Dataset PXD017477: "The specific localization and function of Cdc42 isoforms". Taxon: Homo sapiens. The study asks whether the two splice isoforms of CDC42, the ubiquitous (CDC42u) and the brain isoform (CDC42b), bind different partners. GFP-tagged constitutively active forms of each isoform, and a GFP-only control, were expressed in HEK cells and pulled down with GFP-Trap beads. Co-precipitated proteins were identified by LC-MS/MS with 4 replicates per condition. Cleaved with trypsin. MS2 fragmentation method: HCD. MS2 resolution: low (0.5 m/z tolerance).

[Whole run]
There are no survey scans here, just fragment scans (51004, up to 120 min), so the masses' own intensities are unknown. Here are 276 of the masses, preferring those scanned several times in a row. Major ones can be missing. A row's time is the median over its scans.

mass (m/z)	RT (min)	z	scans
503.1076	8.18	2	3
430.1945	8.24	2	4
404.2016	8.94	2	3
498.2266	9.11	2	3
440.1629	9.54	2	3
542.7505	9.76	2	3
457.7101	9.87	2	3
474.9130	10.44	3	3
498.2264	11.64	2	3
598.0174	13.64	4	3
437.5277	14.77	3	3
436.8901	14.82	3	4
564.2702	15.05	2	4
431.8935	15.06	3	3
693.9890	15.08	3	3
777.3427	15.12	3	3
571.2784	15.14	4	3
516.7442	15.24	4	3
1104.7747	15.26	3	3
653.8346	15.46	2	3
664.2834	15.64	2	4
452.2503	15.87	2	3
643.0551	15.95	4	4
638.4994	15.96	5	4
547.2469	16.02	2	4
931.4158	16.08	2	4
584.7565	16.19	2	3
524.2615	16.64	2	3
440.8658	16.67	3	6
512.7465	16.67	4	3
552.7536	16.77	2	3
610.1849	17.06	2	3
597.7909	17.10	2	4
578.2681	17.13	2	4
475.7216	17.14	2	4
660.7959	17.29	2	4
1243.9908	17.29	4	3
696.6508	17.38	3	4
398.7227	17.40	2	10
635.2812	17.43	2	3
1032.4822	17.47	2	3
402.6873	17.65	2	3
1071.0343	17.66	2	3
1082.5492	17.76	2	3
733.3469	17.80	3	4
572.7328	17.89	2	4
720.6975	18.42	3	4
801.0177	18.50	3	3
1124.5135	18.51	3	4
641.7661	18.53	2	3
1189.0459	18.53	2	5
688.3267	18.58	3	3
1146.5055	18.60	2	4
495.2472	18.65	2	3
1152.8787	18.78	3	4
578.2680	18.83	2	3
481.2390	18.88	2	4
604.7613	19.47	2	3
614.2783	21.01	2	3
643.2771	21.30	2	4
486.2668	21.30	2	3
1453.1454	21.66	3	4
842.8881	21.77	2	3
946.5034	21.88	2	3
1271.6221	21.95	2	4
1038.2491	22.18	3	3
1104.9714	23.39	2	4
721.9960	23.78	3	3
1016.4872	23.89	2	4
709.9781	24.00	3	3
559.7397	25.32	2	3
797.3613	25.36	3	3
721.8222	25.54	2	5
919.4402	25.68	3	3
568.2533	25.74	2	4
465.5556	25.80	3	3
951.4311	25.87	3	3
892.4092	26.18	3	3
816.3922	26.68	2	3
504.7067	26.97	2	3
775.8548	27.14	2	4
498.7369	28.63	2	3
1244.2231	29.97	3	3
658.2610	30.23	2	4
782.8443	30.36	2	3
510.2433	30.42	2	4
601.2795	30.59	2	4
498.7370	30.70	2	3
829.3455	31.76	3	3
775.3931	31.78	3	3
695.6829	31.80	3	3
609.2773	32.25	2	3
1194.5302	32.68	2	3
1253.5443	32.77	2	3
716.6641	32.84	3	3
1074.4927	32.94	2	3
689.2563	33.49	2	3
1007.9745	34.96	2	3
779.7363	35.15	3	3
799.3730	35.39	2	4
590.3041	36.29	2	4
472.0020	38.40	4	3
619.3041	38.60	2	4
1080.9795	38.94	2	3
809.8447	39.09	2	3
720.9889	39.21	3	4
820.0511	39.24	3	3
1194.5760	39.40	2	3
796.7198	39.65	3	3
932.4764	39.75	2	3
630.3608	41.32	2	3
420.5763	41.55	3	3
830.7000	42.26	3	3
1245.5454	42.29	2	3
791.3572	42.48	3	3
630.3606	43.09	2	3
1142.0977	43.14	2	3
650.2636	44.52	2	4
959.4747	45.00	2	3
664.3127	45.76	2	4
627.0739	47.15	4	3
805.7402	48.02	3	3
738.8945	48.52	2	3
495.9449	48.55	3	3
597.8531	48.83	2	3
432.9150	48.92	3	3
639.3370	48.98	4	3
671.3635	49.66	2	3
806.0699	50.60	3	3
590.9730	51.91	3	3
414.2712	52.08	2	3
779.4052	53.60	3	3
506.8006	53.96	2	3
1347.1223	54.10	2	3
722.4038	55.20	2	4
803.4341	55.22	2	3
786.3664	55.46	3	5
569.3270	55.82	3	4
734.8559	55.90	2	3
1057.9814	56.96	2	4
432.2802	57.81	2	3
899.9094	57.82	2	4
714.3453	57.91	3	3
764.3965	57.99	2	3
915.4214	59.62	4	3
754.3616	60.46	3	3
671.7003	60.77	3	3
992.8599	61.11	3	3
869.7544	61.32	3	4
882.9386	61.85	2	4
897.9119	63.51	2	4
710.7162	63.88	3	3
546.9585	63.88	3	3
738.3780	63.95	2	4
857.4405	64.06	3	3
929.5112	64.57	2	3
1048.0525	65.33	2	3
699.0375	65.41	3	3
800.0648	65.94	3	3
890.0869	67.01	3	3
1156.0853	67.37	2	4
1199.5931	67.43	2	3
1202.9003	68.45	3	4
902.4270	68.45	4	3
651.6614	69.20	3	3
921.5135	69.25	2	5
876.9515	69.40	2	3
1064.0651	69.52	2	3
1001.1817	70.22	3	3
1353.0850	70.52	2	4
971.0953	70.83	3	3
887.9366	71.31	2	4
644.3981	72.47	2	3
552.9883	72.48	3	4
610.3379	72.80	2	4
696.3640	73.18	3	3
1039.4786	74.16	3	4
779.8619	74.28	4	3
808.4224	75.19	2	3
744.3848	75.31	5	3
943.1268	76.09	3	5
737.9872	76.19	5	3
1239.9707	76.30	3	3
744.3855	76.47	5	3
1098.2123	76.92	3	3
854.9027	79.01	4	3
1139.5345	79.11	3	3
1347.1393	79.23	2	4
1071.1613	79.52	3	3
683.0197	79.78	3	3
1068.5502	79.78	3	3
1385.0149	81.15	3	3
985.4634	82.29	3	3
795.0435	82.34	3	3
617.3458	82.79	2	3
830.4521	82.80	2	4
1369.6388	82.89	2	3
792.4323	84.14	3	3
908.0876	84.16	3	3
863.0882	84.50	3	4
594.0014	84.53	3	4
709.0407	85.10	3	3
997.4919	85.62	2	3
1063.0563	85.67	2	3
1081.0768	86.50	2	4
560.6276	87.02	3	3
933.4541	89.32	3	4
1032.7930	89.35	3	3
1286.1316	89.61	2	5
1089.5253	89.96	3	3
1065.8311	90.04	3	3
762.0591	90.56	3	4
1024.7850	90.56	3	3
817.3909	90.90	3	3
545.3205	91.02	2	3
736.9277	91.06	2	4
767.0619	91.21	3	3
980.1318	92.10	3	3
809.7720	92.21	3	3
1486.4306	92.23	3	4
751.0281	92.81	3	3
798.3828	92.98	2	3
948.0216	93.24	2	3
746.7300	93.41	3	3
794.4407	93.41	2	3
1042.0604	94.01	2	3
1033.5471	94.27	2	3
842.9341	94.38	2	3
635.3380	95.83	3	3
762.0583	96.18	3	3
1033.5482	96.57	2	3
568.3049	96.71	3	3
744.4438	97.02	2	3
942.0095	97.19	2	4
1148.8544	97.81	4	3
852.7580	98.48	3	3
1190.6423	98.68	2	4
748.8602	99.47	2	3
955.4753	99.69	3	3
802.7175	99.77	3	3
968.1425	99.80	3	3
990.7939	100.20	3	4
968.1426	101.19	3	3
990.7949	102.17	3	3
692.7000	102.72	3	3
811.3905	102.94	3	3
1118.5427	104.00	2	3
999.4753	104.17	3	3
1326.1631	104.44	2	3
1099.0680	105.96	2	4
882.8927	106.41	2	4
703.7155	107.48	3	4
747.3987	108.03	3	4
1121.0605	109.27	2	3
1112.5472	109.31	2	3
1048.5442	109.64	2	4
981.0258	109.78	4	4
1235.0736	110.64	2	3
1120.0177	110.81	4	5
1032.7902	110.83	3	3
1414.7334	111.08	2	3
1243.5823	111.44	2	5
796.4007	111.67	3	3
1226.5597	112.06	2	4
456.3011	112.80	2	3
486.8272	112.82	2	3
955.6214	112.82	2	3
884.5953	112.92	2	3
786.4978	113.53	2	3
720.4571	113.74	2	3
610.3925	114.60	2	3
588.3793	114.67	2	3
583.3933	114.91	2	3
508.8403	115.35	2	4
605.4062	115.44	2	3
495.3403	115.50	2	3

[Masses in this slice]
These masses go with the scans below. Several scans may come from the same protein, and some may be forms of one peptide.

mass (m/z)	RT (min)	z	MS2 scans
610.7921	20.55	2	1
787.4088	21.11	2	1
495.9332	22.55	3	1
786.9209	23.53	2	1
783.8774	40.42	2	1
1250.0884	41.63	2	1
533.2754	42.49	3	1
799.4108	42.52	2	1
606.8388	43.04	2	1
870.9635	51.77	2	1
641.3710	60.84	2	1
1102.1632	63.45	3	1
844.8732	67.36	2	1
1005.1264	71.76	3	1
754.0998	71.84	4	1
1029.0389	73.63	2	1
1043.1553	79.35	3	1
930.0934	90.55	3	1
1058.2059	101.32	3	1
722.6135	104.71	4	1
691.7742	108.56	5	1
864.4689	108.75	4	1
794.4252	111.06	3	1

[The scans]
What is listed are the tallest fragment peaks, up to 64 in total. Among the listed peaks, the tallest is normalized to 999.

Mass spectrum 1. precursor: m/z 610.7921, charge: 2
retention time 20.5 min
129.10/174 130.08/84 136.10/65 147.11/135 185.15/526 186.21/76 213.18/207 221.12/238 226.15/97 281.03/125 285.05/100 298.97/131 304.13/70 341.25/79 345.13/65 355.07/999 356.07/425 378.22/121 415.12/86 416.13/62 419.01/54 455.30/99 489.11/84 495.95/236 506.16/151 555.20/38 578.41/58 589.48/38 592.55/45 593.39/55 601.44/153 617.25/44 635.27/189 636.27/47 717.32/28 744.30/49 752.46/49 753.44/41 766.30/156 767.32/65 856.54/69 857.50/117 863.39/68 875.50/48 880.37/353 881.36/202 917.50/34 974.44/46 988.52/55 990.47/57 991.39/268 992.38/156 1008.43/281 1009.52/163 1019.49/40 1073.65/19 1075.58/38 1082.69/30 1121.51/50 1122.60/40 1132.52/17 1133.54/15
Candidate: VLQNMEQCQK [good, 90%]
Fragment ions: 129.10: y1-H2O | 147.11: y1 | 185.15: a2 | 213.18: b2 | 341.25: b3 | 378.22: y3 | 455.30: b4 | 495.95: y8-H2O++ | 506.16: y4 | 617.25: y5-H2O | 635.27: y5 | 636.27: y5 M+1 | 766.30: y6 | 767.32: y6 M+1 | 863.39: y7-NH3 | 880.37: y7 | 881.36: y7 M+1 | 990.47: y8-H2O | 991.39: y8-NH3 | 992.38: y8-NH3 M+1 | 1008.43: y8 | 1009.52: y8 M+1 | 1121.51: y9 | 1122.60: y9 M+1

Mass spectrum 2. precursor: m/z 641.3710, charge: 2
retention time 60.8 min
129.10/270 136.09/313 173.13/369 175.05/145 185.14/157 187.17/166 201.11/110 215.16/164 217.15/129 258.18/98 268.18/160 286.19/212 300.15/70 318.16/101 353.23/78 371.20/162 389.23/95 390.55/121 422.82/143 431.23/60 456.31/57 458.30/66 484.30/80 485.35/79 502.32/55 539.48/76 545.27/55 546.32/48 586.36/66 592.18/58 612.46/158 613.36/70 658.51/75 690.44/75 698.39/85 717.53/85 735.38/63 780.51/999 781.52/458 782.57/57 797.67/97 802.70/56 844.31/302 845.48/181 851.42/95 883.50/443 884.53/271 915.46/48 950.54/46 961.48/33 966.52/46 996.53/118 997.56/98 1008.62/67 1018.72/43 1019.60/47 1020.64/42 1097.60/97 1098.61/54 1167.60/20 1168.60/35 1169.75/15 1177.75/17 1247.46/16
Candidate: LATLCPAPVLQR [good, 90%]
Fragment ions: 175.05: y1 | 185.14: b2 | 258.18: a3 | 268.18: b3-H2O | 286.19: b3 | 371.20: a4 | 484.30: b5-H2O | 502.32: b5 | 612.46: y5 | 613.36: y5 M+1 | 780.51: y7 | 781.52: y7 M+1 | 883.50: y8 | 884.53: y8 M+1 | 961.48: b10-H2O | 996.53: y9 | 1097.60: y10 | 1098.61: y10 M+1 | 1168.60: y11 | 1169.75: y11 M+1

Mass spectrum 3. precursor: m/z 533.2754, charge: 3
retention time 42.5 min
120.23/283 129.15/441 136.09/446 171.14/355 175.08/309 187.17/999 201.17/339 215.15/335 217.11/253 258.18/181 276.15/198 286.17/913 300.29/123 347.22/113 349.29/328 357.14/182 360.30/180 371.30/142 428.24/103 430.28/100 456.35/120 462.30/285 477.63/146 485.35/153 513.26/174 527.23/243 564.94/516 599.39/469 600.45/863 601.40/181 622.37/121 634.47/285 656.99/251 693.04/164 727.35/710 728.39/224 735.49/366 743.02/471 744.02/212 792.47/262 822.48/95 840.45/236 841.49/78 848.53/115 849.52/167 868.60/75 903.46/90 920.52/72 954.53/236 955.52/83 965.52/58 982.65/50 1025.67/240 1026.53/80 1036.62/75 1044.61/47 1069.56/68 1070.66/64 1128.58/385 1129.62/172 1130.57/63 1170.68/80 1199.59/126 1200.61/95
Candidate: IGDLACANIQHLSSR [good, 90%]
Fragment ions: 171.14: b2 | 175.08: y1 | 258.18: a3 | 286.17: b3 | 300.29: y5++ | 349.29: y3 | 462.30: y4 | 477.63: y8++ | 513.26: y9++ | 564.94: y10++ | 599.39: y5 | 600.45: y11++ | 656.99: y12++ | 727.35: y6 | 728.39: y6 M+1 | 743.02: y14++ | 822.48: y7-H2O | 840.45: y7 | 841.49: y7 M+1 | 954.53: y8 | 955.52: y8 M+1 | 1025.67: y9 | 1026.53: y9 M+1 | 1128.58: y10 | 1129.62: y10 M+1 | 1199.59: y11 | 1200.61: y11 M+1

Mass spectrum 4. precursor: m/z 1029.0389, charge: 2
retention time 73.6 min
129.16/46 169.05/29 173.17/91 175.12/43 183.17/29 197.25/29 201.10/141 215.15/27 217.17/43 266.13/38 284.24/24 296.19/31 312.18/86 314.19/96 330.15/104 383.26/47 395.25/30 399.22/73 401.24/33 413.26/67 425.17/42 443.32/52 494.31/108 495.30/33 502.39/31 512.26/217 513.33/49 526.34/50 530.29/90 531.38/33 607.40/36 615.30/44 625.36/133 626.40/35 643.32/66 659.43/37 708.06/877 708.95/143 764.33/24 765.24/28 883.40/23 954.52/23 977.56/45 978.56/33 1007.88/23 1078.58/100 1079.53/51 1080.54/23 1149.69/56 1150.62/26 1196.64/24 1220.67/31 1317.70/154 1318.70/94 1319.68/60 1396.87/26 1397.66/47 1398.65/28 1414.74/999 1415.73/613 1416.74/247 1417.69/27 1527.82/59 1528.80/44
Candidate: TVLSELPPAATGSGLATNVCR [good, 90%]
Fragment ions: 173.17: a2 | 175.12: y1 | 183.17: b2-H2O | 201.10: b2 | 296.19: b3-H2O | 314.19: b3 | 383.26: b4-H2O | 401.24: b4 | 502.39: a5 | 512.26: b5-H2O | 513.33: b5-H2O M+1 | 530.29: b5 | 531.38: b5 M+1 | 615.30: a6 | 625.36: b6-H2O | 643.32: b6 | 659.43: y14++ | 708.06: y15++ | 764.33: y16++ | 977.56: y10 | 1078.58: y11 | 1079.53: y11 M+1 | 1149.69: y12 | 1150.62: y12 M+1 | 1196.64: a13 | 1220.67: y13 | 1317.70: y14 | 1318.70: y14 M+1 | 1396.87: y15-H2O | 1397.66: y15-NH3 | 1398.65: y15-NH3 M+1 | 1414.74: y15 | 1415.73: y15 M+1 | 1527.82: y16 | 1528.80: y16 M+1

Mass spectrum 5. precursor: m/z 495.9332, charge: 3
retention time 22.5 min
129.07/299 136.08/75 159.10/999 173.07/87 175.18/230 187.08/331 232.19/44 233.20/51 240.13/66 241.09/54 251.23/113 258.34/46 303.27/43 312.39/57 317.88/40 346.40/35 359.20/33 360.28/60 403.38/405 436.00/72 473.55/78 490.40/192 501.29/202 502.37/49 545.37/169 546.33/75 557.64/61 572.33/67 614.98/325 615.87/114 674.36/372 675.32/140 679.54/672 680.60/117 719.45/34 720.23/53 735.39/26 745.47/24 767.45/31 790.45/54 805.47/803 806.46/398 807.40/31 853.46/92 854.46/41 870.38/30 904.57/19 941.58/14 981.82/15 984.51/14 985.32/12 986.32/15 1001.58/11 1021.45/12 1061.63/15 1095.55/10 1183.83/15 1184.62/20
Candidate: KENLMPREELAR [firm, 99%]
Fragment ions: 175.18: y1 | 187.08: b3++ | 240.13: b2-H2O | 258.34: b2 | 359.20: y3 | 436.00: y7++ | 501.29: y8++ | 614.98: y10++ | 679.54: y11++ | 853.46: y7-NH3 | 854.46: y7-NH3 M+1 | 870.38: y7 | 1001.58: y8

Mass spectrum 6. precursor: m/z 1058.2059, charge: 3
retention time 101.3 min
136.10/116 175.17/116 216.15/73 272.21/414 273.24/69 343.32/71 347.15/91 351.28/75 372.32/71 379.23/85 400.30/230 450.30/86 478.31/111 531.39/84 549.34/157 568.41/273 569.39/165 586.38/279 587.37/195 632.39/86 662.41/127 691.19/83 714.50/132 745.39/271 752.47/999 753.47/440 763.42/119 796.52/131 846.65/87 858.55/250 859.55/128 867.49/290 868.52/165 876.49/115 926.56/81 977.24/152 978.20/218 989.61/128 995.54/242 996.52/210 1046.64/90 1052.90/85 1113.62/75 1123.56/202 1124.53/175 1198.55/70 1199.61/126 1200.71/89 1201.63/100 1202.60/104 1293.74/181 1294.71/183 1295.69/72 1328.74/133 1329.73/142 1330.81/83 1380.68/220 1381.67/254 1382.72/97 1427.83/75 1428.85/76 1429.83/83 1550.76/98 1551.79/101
Candidate: SGAYVALTLLGSSPSSMGISGLQQDPSPAGAPR [firm, 99%]
Fragment ions: 136.10: Y immonium | 175.17: y1 | 216.15: b3 | 272.21: y2 | 343.32: y3 | 351.28: a4 | 379.23: b4 | 400.30: y4 | 450.30: a5 | 478.31: b5 | 531.39: b6-H2O | 549.34: b6 | 568.41: y6 | 662.41: b7 | 691.19: y14++ | 745.39: b8-H2O | 752.47: y8 | 753.47: y8 M+1 | 763.42: b8 | 858.55: b9-H2O | 859.55: b9-H2O M+1 | 867.49: y9 | 868.52: y9 M+1 | 876.49: b9 | 977.24: y20++ | 989.61: b10 | 995.54: y10 | 1046.64: b11 | 1123.56: y11 | 1124.53: y11 M+1 | 1293.74: y13 | 1380.68: y14 | 1550.76: y16 | 1551.79: y16 M+1

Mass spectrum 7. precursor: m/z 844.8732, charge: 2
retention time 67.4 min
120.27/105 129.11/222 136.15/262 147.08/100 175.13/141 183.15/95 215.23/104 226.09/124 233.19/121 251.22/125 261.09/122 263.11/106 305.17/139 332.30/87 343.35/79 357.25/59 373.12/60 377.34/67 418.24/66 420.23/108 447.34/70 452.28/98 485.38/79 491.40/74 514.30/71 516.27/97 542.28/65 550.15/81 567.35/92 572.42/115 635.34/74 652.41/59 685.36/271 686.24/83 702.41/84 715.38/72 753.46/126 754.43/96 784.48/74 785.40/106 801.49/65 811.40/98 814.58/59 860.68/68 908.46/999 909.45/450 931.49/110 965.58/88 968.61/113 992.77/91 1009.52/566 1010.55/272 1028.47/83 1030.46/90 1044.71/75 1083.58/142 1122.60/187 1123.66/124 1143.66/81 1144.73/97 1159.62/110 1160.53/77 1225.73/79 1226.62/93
Candidate: FDSNCITPGTEFMAR [good, 90%]
Fragment ions: 175.13: y1 | 263.11: b2 | 377.34: y3 | 447.34: b4-NH3 | 550.15: b5-NH3 | 567.35: b5 | 635.34: y5-H2O | 652.41: a6 | 811.40: y7 | 908.46: y8 | 909.45: y8 M+1 | 1009.52: y9 | 1010.55: y9 M+1 | 1122.60: y10 | 1123.66: y10 M+1 | 1225.73: y11

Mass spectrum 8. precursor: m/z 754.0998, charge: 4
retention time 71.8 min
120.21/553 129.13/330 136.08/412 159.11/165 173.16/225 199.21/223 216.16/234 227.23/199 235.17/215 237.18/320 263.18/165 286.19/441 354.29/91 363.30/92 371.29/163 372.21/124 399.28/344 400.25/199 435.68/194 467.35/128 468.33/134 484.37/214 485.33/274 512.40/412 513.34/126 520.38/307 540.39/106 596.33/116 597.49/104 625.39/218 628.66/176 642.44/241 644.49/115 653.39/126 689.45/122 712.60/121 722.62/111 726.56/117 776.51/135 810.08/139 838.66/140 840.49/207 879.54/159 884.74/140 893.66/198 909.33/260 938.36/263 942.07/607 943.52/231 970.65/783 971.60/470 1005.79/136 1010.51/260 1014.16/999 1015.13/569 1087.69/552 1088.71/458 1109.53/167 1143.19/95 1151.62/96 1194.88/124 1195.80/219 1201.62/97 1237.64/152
Candidate: LGDLLISQFSGPSAEQM[+15.9949]CKTYSEFCSR [good, 90%]
Fragment ions: 120.21: F immonium | 136.08: Y immonium | 286.19: b3 | 371.29: a4 | 399.28: b4 | 484.37: a5 | 512.40: y4 or b5 | 625.39: b6 | 628.66: y16+++ | 712.60: b7 | 840.49: b8 | 893.66: y15++ | 942.07: y16++ | 970.65: y17++ | 1014.16: y18++ | 1087.69: y19++ | 1151.62: y20++

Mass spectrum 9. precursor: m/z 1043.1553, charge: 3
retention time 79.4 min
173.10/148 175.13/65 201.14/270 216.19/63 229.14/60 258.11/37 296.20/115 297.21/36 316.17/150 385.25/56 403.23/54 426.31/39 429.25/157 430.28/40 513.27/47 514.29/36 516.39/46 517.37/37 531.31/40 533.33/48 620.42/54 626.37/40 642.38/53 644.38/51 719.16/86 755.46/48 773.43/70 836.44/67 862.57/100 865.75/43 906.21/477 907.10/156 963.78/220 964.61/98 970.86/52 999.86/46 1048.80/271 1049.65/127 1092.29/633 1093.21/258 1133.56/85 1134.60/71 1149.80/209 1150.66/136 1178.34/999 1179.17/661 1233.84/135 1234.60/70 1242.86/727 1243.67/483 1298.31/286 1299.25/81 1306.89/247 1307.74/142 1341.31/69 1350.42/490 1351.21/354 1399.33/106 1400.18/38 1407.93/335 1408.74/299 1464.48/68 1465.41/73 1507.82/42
Candidate: LSLDSQEGDSGLDSGTERFPSLSESLMNR [firm, 99%]
Fragment ions: 173.10: a2 | 175.13: y1 | 201.14: b2 | 296.20: b3-H2O | 403.23: y3-NH3 | 429.25: b4 | 430.28: b4 M+1 | 533.33: y4 | 620.42: y5 | 626.37: b6-H2O | 644.38: b6 | 719.16: y12++ | 755.46: b7-H2O | 773.43: b7 | 836.44: y7 | 862.57: y15++ | 906.21: y16++ | 963.78: y17++ | 1048.80: y19++ | 1092.29: y20++ | 1133.56: y10 | 1134.60: y10 M+1 | 1149.80: y21++ | 1178.34: y22++ | 1233.84: y23-H2O++ | 1242.86: y23++ | 1298.31: b25++ | 1306.89: y24++ | 1341.31: y25-H2O++ | 1350.42: y25++ | 1407.93: y26++ | 1464.48: y27++ | 1507.82: y28++

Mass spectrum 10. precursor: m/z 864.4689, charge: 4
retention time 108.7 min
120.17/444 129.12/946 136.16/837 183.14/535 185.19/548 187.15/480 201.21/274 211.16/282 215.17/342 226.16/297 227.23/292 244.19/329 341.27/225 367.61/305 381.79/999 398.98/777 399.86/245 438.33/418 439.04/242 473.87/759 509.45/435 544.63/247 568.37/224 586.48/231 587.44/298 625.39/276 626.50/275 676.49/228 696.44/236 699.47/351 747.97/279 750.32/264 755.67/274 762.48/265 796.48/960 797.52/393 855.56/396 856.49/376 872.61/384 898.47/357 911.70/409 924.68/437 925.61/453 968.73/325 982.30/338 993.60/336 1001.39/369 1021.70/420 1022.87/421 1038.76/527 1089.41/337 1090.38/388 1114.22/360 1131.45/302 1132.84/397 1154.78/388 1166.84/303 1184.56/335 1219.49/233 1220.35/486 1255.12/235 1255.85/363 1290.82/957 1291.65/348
Candidate: RAVGALGHLAAACSTDLFVELADHLLDRLPGPR [good, 90%]
Fragment ions: 120.17: F immonium | 129.12: a1 | 211.16: b2-NH3 | 381.79: b8++ | 438.33: b9++ or b5-NH3 | 473.87: b10++ | 509.45: b11++ | 544.63: b12++ | 568.37: b6 | 587.44: y10++ or b13-H2O++ | 625.39: b7 | 699.47: b21+++ | 747.97: b16++ | 755.67: y20+++ or b23-H2O+++ | 762.48: b8 | 924.68: y16++ | 1038.76: y18++ | 1089.41: y19++ | 1132.84: y20++ | 1184.56: y21++ | 1219.49: y22++ | 1255.12: y23++ | 1290.82: y24++

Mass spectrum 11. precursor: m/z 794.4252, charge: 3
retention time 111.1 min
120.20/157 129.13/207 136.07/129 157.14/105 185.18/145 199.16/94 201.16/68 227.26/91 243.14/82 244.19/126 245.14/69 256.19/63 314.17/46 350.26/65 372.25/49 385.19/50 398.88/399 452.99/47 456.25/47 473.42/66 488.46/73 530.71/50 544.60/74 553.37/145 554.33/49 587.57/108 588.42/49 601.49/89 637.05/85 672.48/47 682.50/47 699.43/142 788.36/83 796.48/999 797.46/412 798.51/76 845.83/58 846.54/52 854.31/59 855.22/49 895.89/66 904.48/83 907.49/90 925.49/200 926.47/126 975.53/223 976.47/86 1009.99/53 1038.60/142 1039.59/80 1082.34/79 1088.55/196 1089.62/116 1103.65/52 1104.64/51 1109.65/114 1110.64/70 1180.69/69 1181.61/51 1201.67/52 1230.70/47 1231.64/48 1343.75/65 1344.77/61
Candidate: GLKNVFDEAILAALEPPETQPK as its M+1 isotope [good, 90%]
Fragment ions: 120.20: F immonium | 129.13: y1-H2O | 227.26: y2-NH3 | 244.19: y2 | 350.26: y6++ | 372.25: y3 | 398.88: y7++ | 456.25: y4-NH3 | 473.42: y4 | 699.43: y6 | 788.36: parent-H2O+++ | 796.48: y7 | 797.46: y7 M+1 | 907.49: y8-H2O | 925.49: y8 | 926.47: y8 M+1 | 975.53: y18-H2O++ | 1038.60: y9 | 1039.59: y9 M+1 | 1109.65: y10 | 1110.64: y10 M+1 | 1180.69: y11 | 1181.61: y11 M+1

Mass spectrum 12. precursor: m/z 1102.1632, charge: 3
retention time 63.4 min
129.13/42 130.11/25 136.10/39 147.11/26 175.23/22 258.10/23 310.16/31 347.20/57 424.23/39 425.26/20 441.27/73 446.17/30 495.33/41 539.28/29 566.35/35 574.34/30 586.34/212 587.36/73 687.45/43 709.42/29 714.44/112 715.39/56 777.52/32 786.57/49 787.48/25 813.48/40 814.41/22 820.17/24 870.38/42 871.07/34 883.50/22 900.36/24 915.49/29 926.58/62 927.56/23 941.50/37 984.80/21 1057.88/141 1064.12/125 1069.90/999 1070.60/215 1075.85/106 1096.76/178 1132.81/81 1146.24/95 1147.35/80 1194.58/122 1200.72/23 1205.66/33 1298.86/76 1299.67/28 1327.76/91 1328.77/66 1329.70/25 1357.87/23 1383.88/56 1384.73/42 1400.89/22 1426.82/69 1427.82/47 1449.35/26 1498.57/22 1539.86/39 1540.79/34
Candidate: T[+79.9663]RNSGIWESPELDRNLAEDASSTEAAGGYK [tentative, 50%] or TRNS[+79.9663]GIWESPELDRNLAEDASSTEAAGGYK [tentative, 40%]
Localization is not certain.
Fragment ions for the first candidate: 129.13: y1-H2O | 136.10: Y immonium | 147.11: y1 | 441.27: b4-H3PO4 | 495.33: y5 | 539.28: b4 | 566.35: y6 | 709.42: b6 | 870.38: y17++ | 883.50: y9 | 1069.90: parent-H3PO4+++ | 1132.81: b19++ or y22-NH3++ | 1205.66: y23++ | 1298.86: y24++ | 1383.88: y26++ | 1449.35: b28-H3PO4++

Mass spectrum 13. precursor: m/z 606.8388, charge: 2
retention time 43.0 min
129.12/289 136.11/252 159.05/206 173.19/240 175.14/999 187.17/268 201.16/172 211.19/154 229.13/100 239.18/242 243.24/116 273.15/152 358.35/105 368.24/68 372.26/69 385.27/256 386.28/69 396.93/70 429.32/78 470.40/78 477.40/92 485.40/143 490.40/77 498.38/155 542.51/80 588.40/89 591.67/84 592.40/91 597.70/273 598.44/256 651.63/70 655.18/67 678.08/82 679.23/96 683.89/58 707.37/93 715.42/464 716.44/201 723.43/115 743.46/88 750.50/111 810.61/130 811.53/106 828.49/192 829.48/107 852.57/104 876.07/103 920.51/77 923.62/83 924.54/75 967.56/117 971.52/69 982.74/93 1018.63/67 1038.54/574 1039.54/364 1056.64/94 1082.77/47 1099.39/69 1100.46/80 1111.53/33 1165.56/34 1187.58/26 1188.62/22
Candidate: [+42.0106]-SVRLPQSIDR [firm, 99%]
Fragment ions: 175.14: y1 | 201.16: a2 | 211.19: b2-H2O | 229.13: b2 | 273.15: y2-NH3 | 358.35: y6++ | 368.24: b3-NH3 | 385.27: b3 | 470.40: a4 | 490.40: y4 | 498.38: b4 | 542.51: y9++ | 597.70: parent-H2O++ | 715.42: y6 | 716.44: y6 M+1 | 723.43: b6 | 828.49: y7 | 829.48: y7 M+1 | 923.62: b8 | 967.56: y8-NH3 | 1038.54: b9 | 1039.54: b9 M+1

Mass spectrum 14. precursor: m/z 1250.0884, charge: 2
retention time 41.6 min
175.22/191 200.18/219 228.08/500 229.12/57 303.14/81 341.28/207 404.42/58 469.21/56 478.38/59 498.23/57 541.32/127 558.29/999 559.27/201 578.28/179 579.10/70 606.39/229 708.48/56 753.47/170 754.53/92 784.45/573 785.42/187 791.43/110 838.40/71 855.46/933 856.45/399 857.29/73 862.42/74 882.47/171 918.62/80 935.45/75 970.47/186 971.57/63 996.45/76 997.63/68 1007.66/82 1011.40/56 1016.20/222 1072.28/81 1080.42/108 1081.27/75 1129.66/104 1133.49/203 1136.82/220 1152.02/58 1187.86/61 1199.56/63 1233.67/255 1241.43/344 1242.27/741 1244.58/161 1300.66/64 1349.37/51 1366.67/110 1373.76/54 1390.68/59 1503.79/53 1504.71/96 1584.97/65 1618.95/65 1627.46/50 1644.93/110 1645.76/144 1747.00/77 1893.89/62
Candidate: NIIQHFENNQQYDAPEPGTQR [firm, 99%]
Fragment ions: 175.22: y1 | 200.18: a2 | 228.08: b2 | 303.14: y2 | 341.28: b3 | 404.42: y3 | 469.21: b4 | 541.32: y5-NH3 | 558.29: y5 | 559.27: y5 M+1 | 578.28: a5 | 606.39: b5 | 753.47: b6 | 754.53: b6 M+1 | 784.45: y7 | 785.42: y7 M+1 | 838.40: y8-NH3 | 855.46: y8 | 856.45: y8 M+1 | 882.47: b7 | 970.47: y9 | 971.57: y9 M+1 | 996.45: b8 | 1016.20: y17++ | 1080.42: y18++ | 1133.49: y10 | 1136.82: y19++ | 1241.43: parent-H2O++ | 1244.58: y11-NH3 | 1366.67: b11 | 1503.79: y13 | 1644.93: b13 | 1893.89: y16

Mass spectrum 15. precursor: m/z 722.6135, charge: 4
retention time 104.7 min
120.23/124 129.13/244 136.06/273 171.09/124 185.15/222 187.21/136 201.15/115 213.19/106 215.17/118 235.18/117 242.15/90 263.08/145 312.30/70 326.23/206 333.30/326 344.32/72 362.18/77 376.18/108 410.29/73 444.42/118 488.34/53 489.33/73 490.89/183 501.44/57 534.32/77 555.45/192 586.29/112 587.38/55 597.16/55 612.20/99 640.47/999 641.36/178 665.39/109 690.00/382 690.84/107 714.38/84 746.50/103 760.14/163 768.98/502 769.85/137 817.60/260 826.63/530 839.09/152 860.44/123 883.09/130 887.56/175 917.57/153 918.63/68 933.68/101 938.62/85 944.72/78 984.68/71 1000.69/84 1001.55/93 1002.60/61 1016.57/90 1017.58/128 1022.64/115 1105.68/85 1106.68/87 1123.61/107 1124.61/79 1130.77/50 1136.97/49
Candidate: FDLLKELYTLDGTVGIECPDYRGNR [good, 90%]
Fragment ions: 136.06: Y immonium | 235.18: a2 | 263.08: b2 | 333.30: y5++ | 376.18: b3 | 489.33: b4 | 490.89: y8++ | 555.45: y9++ | 640.47: y11++ | 665.39: y5 | 690.00: y12++ | 746.50: b6 | 768.98: y14++ | 826.63: y15++ | 860.44: y7-NH3 | 883.09: y16++ | 933.68: y17++ | 1022.64: b8 | 1105.68: b9-H2O | 1123.61: b9 | 1124.61: b9 M+1

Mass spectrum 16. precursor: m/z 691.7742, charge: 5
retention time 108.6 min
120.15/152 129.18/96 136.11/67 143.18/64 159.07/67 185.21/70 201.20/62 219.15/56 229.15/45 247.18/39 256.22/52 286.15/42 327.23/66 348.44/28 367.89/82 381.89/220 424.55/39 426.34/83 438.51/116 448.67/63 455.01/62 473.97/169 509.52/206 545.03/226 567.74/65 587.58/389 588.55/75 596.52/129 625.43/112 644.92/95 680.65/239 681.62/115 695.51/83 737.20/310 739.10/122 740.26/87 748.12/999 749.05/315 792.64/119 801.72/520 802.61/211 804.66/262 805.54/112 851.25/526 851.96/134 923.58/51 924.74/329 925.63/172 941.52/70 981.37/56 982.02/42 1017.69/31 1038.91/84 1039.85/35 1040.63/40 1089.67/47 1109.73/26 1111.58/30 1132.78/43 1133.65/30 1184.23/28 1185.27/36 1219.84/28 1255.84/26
The same neutral mass as scan 10, in a different charge state and at about the same time. Shared peaks include that scan's b10++, b11++, b12++, b16++, y16++, y18++, y21++ and y22++.
Candidate: RAVGALGHLAAACSTDLFVELADHLLDRLPGPR [good, 90%]
Fragment ions: 120.15: F immonium | 129.18: a1 | 327.23: b3 | 348.44: y6++ | 381.89: b8++ | 426.34: y4 | 438.51: b9++ | 473.97: b10++ | 509.52: b11++ | 545.03: b12++ | 587.58: y10++ | 596.52: b13++ | 625.43: b7 | 644.92: y11++ | 680.65: y12++ | 695.51: y6 | 737.20: y13++ | 739.10: b16-H2O++ | 748.12: b16++ | 801.72: y14++ | 804.66: b17++ | 851.25: y15++ | 923.58: y8 | 924.74: y16++ | 981.37: y17++ | 1017.69: b11 | 1038.91: y18++ | 1184.23: y21++ | 1219.84: y22++

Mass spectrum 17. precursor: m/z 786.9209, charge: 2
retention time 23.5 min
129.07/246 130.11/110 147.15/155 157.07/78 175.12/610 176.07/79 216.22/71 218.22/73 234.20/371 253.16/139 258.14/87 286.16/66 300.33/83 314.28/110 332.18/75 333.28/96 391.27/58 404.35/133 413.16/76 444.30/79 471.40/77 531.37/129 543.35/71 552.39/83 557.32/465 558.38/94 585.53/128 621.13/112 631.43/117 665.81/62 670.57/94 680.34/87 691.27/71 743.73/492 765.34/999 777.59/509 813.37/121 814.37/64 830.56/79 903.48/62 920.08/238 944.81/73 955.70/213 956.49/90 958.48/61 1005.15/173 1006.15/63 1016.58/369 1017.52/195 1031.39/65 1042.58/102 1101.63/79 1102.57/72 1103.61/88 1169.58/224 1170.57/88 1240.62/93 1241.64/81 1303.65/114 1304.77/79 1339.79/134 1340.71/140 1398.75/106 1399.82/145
Candidate: LRATDLDQEVKER [good, 90%]
Fragment ions: 157.07: y1-H2O | 175.12: y1 | 253.16: b2-NH3 | 286.16: y2-H2O | 531.37: y4 | 557.32: b5 | 558.38: b5 M+1 | 777.59: parent-H2O++ | 903.48: y7 | 1016.58: y8 | 1017.52: y8 M+1 | 1042.58: b9 | 1303.65: y11 | 1304.77: y11 M+1 | 1398.75: b12

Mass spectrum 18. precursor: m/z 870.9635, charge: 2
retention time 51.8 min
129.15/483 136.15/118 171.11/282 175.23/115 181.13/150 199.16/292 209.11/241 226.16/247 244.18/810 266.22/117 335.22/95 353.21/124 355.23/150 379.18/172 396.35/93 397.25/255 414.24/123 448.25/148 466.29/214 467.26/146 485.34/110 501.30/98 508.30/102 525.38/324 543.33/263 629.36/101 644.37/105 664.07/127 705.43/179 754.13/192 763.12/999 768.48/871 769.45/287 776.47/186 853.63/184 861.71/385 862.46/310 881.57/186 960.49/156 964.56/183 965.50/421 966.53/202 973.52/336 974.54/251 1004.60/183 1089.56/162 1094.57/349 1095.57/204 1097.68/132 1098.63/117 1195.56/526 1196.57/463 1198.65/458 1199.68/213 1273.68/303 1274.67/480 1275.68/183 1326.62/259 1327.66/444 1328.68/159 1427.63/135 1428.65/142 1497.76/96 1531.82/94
Candidate: GLDKETCLIPAVQEPK [good, 90%]
Fragment ions: 129.15: y1-H2O | 171.11: b2 | 226.16: y2-H2O | 244.18: y2 | 355.23: y3-H2O | 396.35: b4-H2O | 397.25: b4-NH3 | 414.24: b4 | 501.30: y4 | 543.33: b5 | 644.37: b6 | 768.48: y7 | 769.45: y7 M+1 | 861.71: parent-H2O++ | 881.57: y8 | 973.52: b9 | 974.54: b9 M+1 | 1097.68: y10 | 1098.63: y10 M+1 | 1198.65: y11 | 1199.68: y11 M+1 | 1327.66: y12 | 1328.68: y12 M+1 | 1497.76: b14

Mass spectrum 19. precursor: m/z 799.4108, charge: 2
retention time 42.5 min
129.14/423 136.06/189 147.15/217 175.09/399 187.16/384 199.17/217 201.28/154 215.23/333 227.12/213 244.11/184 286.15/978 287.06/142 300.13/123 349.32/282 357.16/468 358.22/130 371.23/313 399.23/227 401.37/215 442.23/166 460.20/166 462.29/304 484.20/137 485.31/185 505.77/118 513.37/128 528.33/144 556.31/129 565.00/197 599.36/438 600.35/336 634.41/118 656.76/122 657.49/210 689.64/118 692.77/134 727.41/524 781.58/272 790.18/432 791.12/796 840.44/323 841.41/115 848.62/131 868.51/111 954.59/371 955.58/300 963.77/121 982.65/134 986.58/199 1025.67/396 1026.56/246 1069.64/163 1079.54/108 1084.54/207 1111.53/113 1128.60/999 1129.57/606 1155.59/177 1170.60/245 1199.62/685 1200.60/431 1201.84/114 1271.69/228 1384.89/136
The same neutral mass as scan 3, at another charge and at about the same time. The peaks in common include scan 3's y6, y7, y8, y9, y9++, y10, y10++ and y11.
Candidate: IGDLACANIQHLSSR [good, 90%]
Fragment ions: 175.09: y1 | 244.11: y2-H2O | 286.15: b3 | 349.32: y3 | 371.23: a4 | 399.23: b4 | 442.23: a5 | 462.29: y4 | 513.37: y9++ | 565.00: y10++ | 599.36: y5 | 727.41: y6 | 790.18: parent-H2O++ | 840.44: y7 | 841.41: y7 M+1 | 954.59: y8 | 1025.67: y9 | 1026.56: y9 M+1 | 1111.53: y10-NH3 | 1128.60: y10 | 1129.57: y10 M+1 | 1199.62: y11 | 1200.60: y11 M+1

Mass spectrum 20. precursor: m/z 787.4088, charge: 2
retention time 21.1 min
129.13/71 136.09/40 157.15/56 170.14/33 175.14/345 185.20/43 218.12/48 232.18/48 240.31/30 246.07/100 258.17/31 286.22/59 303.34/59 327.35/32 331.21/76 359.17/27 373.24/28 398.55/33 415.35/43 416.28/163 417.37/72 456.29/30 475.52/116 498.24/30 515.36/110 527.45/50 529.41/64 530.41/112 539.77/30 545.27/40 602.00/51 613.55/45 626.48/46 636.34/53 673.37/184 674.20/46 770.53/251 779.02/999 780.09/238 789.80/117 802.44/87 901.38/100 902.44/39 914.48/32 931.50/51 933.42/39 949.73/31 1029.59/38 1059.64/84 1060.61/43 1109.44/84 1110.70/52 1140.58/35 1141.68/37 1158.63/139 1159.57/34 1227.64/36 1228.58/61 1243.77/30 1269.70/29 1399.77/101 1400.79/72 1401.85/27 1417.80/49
Candidate: NMLRQEEKELQR [firm, 99%]
Fragment ions: 157.15: y1-H2O | 175.14: y1 | 218.12: a2 | 246.07: b2 | 286.22: y2-NH3 | 303.34: y2 | 331.21: a3 | 359.17: b3 | 416.28: y3 | 498.24: b4-NH3 | 515.36: b4 | 527.45: y4-H2O | 530.41: y8++ | 545.27: y4 | 626.48: b5-NH3 | 673.37: y5 | 674.20: y5 M+1 | 802.44: y6 | 901.38: b7 | 902.44: b7 M+1 | 914.48: y7-NH3 | 931.50: y7 | 1029.59: b8 | 1059.64: y8 | 1060.61: y8 M+1 | 1140.58: b9-H2O | 1141.68: b9-NH3 | 1158.63: b9 | 1159.57: b9 M+1 | 1399.77: b11 | 1400.79: b11 M+1

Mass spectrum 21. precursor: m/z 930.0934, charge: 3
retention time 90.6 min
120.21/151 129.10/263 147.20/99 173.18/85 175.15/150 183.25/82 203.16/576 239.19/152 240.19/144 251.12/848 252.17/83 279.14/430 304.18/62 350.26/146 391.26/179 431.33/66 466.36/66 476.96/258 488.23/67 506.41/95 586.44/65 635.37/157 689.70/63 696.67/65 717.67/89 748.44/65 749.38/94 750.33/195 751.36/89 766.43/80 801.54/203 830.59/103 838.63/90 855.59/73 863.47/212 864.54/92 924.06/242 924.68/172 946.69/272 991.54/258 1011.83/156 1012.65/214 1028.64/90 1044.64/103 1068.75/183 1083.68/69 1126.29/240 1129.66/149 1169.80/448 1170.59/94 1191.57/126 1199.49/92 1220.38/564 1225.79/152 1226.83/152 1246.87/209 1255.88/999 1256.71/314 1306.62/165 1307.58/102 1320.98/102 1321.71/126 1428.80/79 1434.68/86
Candidate: FMATSDLMSELQKDSIQLDEDSER [firm, 99%]
Fragment ions: 120.21: F immonium | 175.15: y1 | 251.12: a2 | 279.14: b2 | 304.18: y2 | 350.26: b3 | 391.26: y3 | 488.23: y4-H2O | 506.41: y4 | 635.37: y5 | 748.44: b7-H2O | 750.33: y6 | 751.36: y6 M+1 | 766.43: b7 | 838.63: y14++ | 863.47: y7 | 864.54: y7 M+1 | 946.69: y16++ | 991.54: y8 | 1068.75: y18++ or b19-H2O++ | 1126.29: y19++ | 1169.80: y20++ | 1191.57: y10 | 1199.49: b21++ | 1220.38: y21++ | 1246.87: y22-H2O++ | 1255.88: y22++ | 1306.62: y11 | 1320.98: y23++ | 1434.68: y12

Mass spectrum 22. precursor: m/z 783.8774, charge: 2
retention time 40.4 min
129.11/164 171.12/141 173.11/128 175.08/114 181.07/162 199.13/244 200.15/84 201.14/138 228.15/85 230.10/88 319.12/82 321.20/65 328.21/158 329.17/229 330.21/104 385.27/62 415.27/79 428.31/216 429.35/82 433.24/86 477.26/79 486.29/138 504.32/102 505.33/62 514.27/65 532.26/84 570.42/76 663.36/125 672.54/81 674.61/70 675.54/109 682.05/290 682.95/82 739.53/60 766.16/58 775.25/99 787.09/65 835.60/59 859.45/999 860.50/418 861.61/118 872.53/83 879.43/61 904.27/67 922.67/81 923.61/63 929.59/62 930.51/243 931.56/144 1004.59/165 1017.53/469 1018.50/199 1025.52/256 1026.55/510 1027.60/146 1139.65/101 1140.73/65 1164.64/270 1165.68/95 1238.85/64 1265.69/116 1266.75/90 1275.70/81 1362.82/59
Candidate: TCPTFSAPVGESATAK [good, 90%]
Fragment ions: 129.11: y1-H2O | 201.14: y2-NH3 | 319.12: y3 | 385.27: b4-H2O | 477.26: y5 | 532.26: b5-H2O | 663.36: y7 | 682.05: y14++ | 859.45: y9 | 860.50: y9 M+1 | 930.51: y10 | 931.56: y10 M+1 | 1017.53: y11 | 1018.50: y11 M+1 | 1164.64: y12 | 1165.68: y12 M+1 | 1265.69: y13 | 1266.75: y13 M+1 | 1362.82: y14

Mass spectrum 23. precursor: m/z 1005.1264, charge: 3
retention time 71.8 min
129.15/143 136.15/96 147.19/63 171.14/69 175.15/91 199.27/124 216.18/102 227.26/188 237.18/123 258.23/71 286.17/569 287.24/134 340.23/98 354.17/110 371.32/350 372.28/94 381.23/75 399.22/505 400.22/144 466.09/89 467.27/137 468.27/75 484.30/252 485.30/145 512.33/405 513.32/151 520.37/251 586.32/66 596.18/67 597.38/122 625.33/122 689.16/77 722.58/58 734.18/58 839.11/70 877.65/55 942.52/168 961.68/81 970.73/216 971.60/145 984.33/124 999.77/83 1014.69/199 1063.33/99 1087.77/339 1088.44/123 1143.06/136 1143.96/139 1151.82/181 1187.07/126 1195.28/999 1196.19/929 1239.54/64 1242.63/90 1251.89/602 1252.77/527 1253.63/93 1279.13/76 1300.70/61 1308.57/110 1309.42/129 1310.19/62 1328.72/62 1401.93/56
The same neutral mass as scan 8, in a different charge state and at about the same time. Recurring here: that scan's b3, b4, b6, y17++, y19++ and y20++.
Candidate: LGDLLISQFSGPSAEQM[+15.9949]CKTYSEFCSR [good, 90%]
Fragment ions: 136.15: Y immonium | 171.14: b2 | 175.15: y1 | 258.23: a3 | 286.17: b3 | 371.32: a4 | 381.23: b4-H2O | 399.22: b4 | 400.22: b4 M+1 | 484.30: a5 | 512.33: y4 or b5 | 596.18: y15+++ | 597.38: a6 | 625.33: b6 | 970.73: y17++ | 1087.77: y19++ | 1143.96: b21++ | 1151.82: y20++ | 1187.07: b22++ | 1195.28: y21++ | 1242.63: b23-H2O++ or y22-H2O++ | 1251.89: b23++ or y22++ | 1308.57: y23++

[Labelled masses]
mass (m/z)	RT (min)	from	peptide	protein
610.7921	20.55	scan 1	VLQNMEQCQK	SAAL1
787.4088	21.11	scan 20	NMLRQEEKELQR	a variant or close relative of ARHGEF11
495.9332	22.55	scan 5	KENLMPREELAR	ARHGEF11
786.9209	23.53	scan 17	LRATDLDQEVKER	CAND2
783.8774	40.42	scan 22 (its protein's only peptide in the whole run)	TCPTFSAPVGESATAK	FIGNL1 (rests on one peptide)
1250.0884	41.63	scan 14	NIIQHFENNQQYDAPEPGTQR	ARHGEF11
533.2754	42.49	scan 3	IGDLACANIQHLSSR	FASTKD5
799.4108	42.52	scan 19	IGDLACANIQHLSSR	FASTKD5
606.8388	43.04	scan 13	[+42.0106]-SVRLPQSIDR	ARHGEF11
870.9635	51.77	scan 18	GLDKETCLIPAVQEPK	UBE4A
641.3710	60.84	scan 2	LATLCPAPVLQR	CAND2
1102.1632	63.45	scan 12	T[+79.9663]RNSGIWESPELDRNLAEDASSTEAAGGYK (site uncertain)	ARHGEF11
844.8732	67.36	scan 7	FDSNCITPGTEFMAR	XRN1
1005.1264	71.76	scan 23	LGDLLISQFSGPSAEQM[+15.9949]CKTYSEFCSR	ARHGEF2
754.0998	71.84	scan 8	LGDLLISQFSGPSAEQM[+15.9949]CKTYSEFCSR	ARHGEF2
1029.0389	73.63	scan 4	TVLSELPPAATGSGLATNVCR	CAND2
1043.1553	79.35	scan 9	LSLDSQEGDSGLDSGTERFPSLSESLMNR	ARHGEF11
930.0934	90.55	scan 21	FMATSDLMSELQKDSIQLDEDSER	CAND2
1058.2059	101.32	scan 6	SGAYVALTLLGSSPSSMGISGLQQDPSPAGAPR	ARHGEF11
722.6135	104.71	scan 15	FDLLKELYTLDGTVGIECPDYRGNR	FASTKD5
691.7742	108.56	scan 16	RAVGALGHLAAACSTDLFVELADHLLDRLPGPR	CAND2
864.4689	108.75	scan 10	RAVGALGHLAAACSTDLFVELADHLLDRLPGPR	CAND2
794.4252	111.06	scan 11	GLKNVFDEAILAALEPPETQPK as its M+1 isotope	a variant or close relative of CDC42

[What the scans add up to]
- Scans 2, 4, 10, 16, 17 and 21: 5 peptides of Cullin-associated NEDD8-dissociated protein 2 (CAND2, O75155). These scans cover residues 24-47, 112-132, 194-226, 578-590 and 1135-1146 of its 1236 residues.
- Scans 3, 15 and 19: 2 peptides of FAST kinase domain-containing protein 5, mitochondrial (FASTKD5, Q7L8L6). These scans cover residues 340-354 and 508-532 of its 764 residues.
- Scans 5, 6, 9, 12, 13, 14 and 20: 7 peptides of Rho guanine nucleotide exchange factor 11 (ARHGEF11, O15085) or of its close relatives.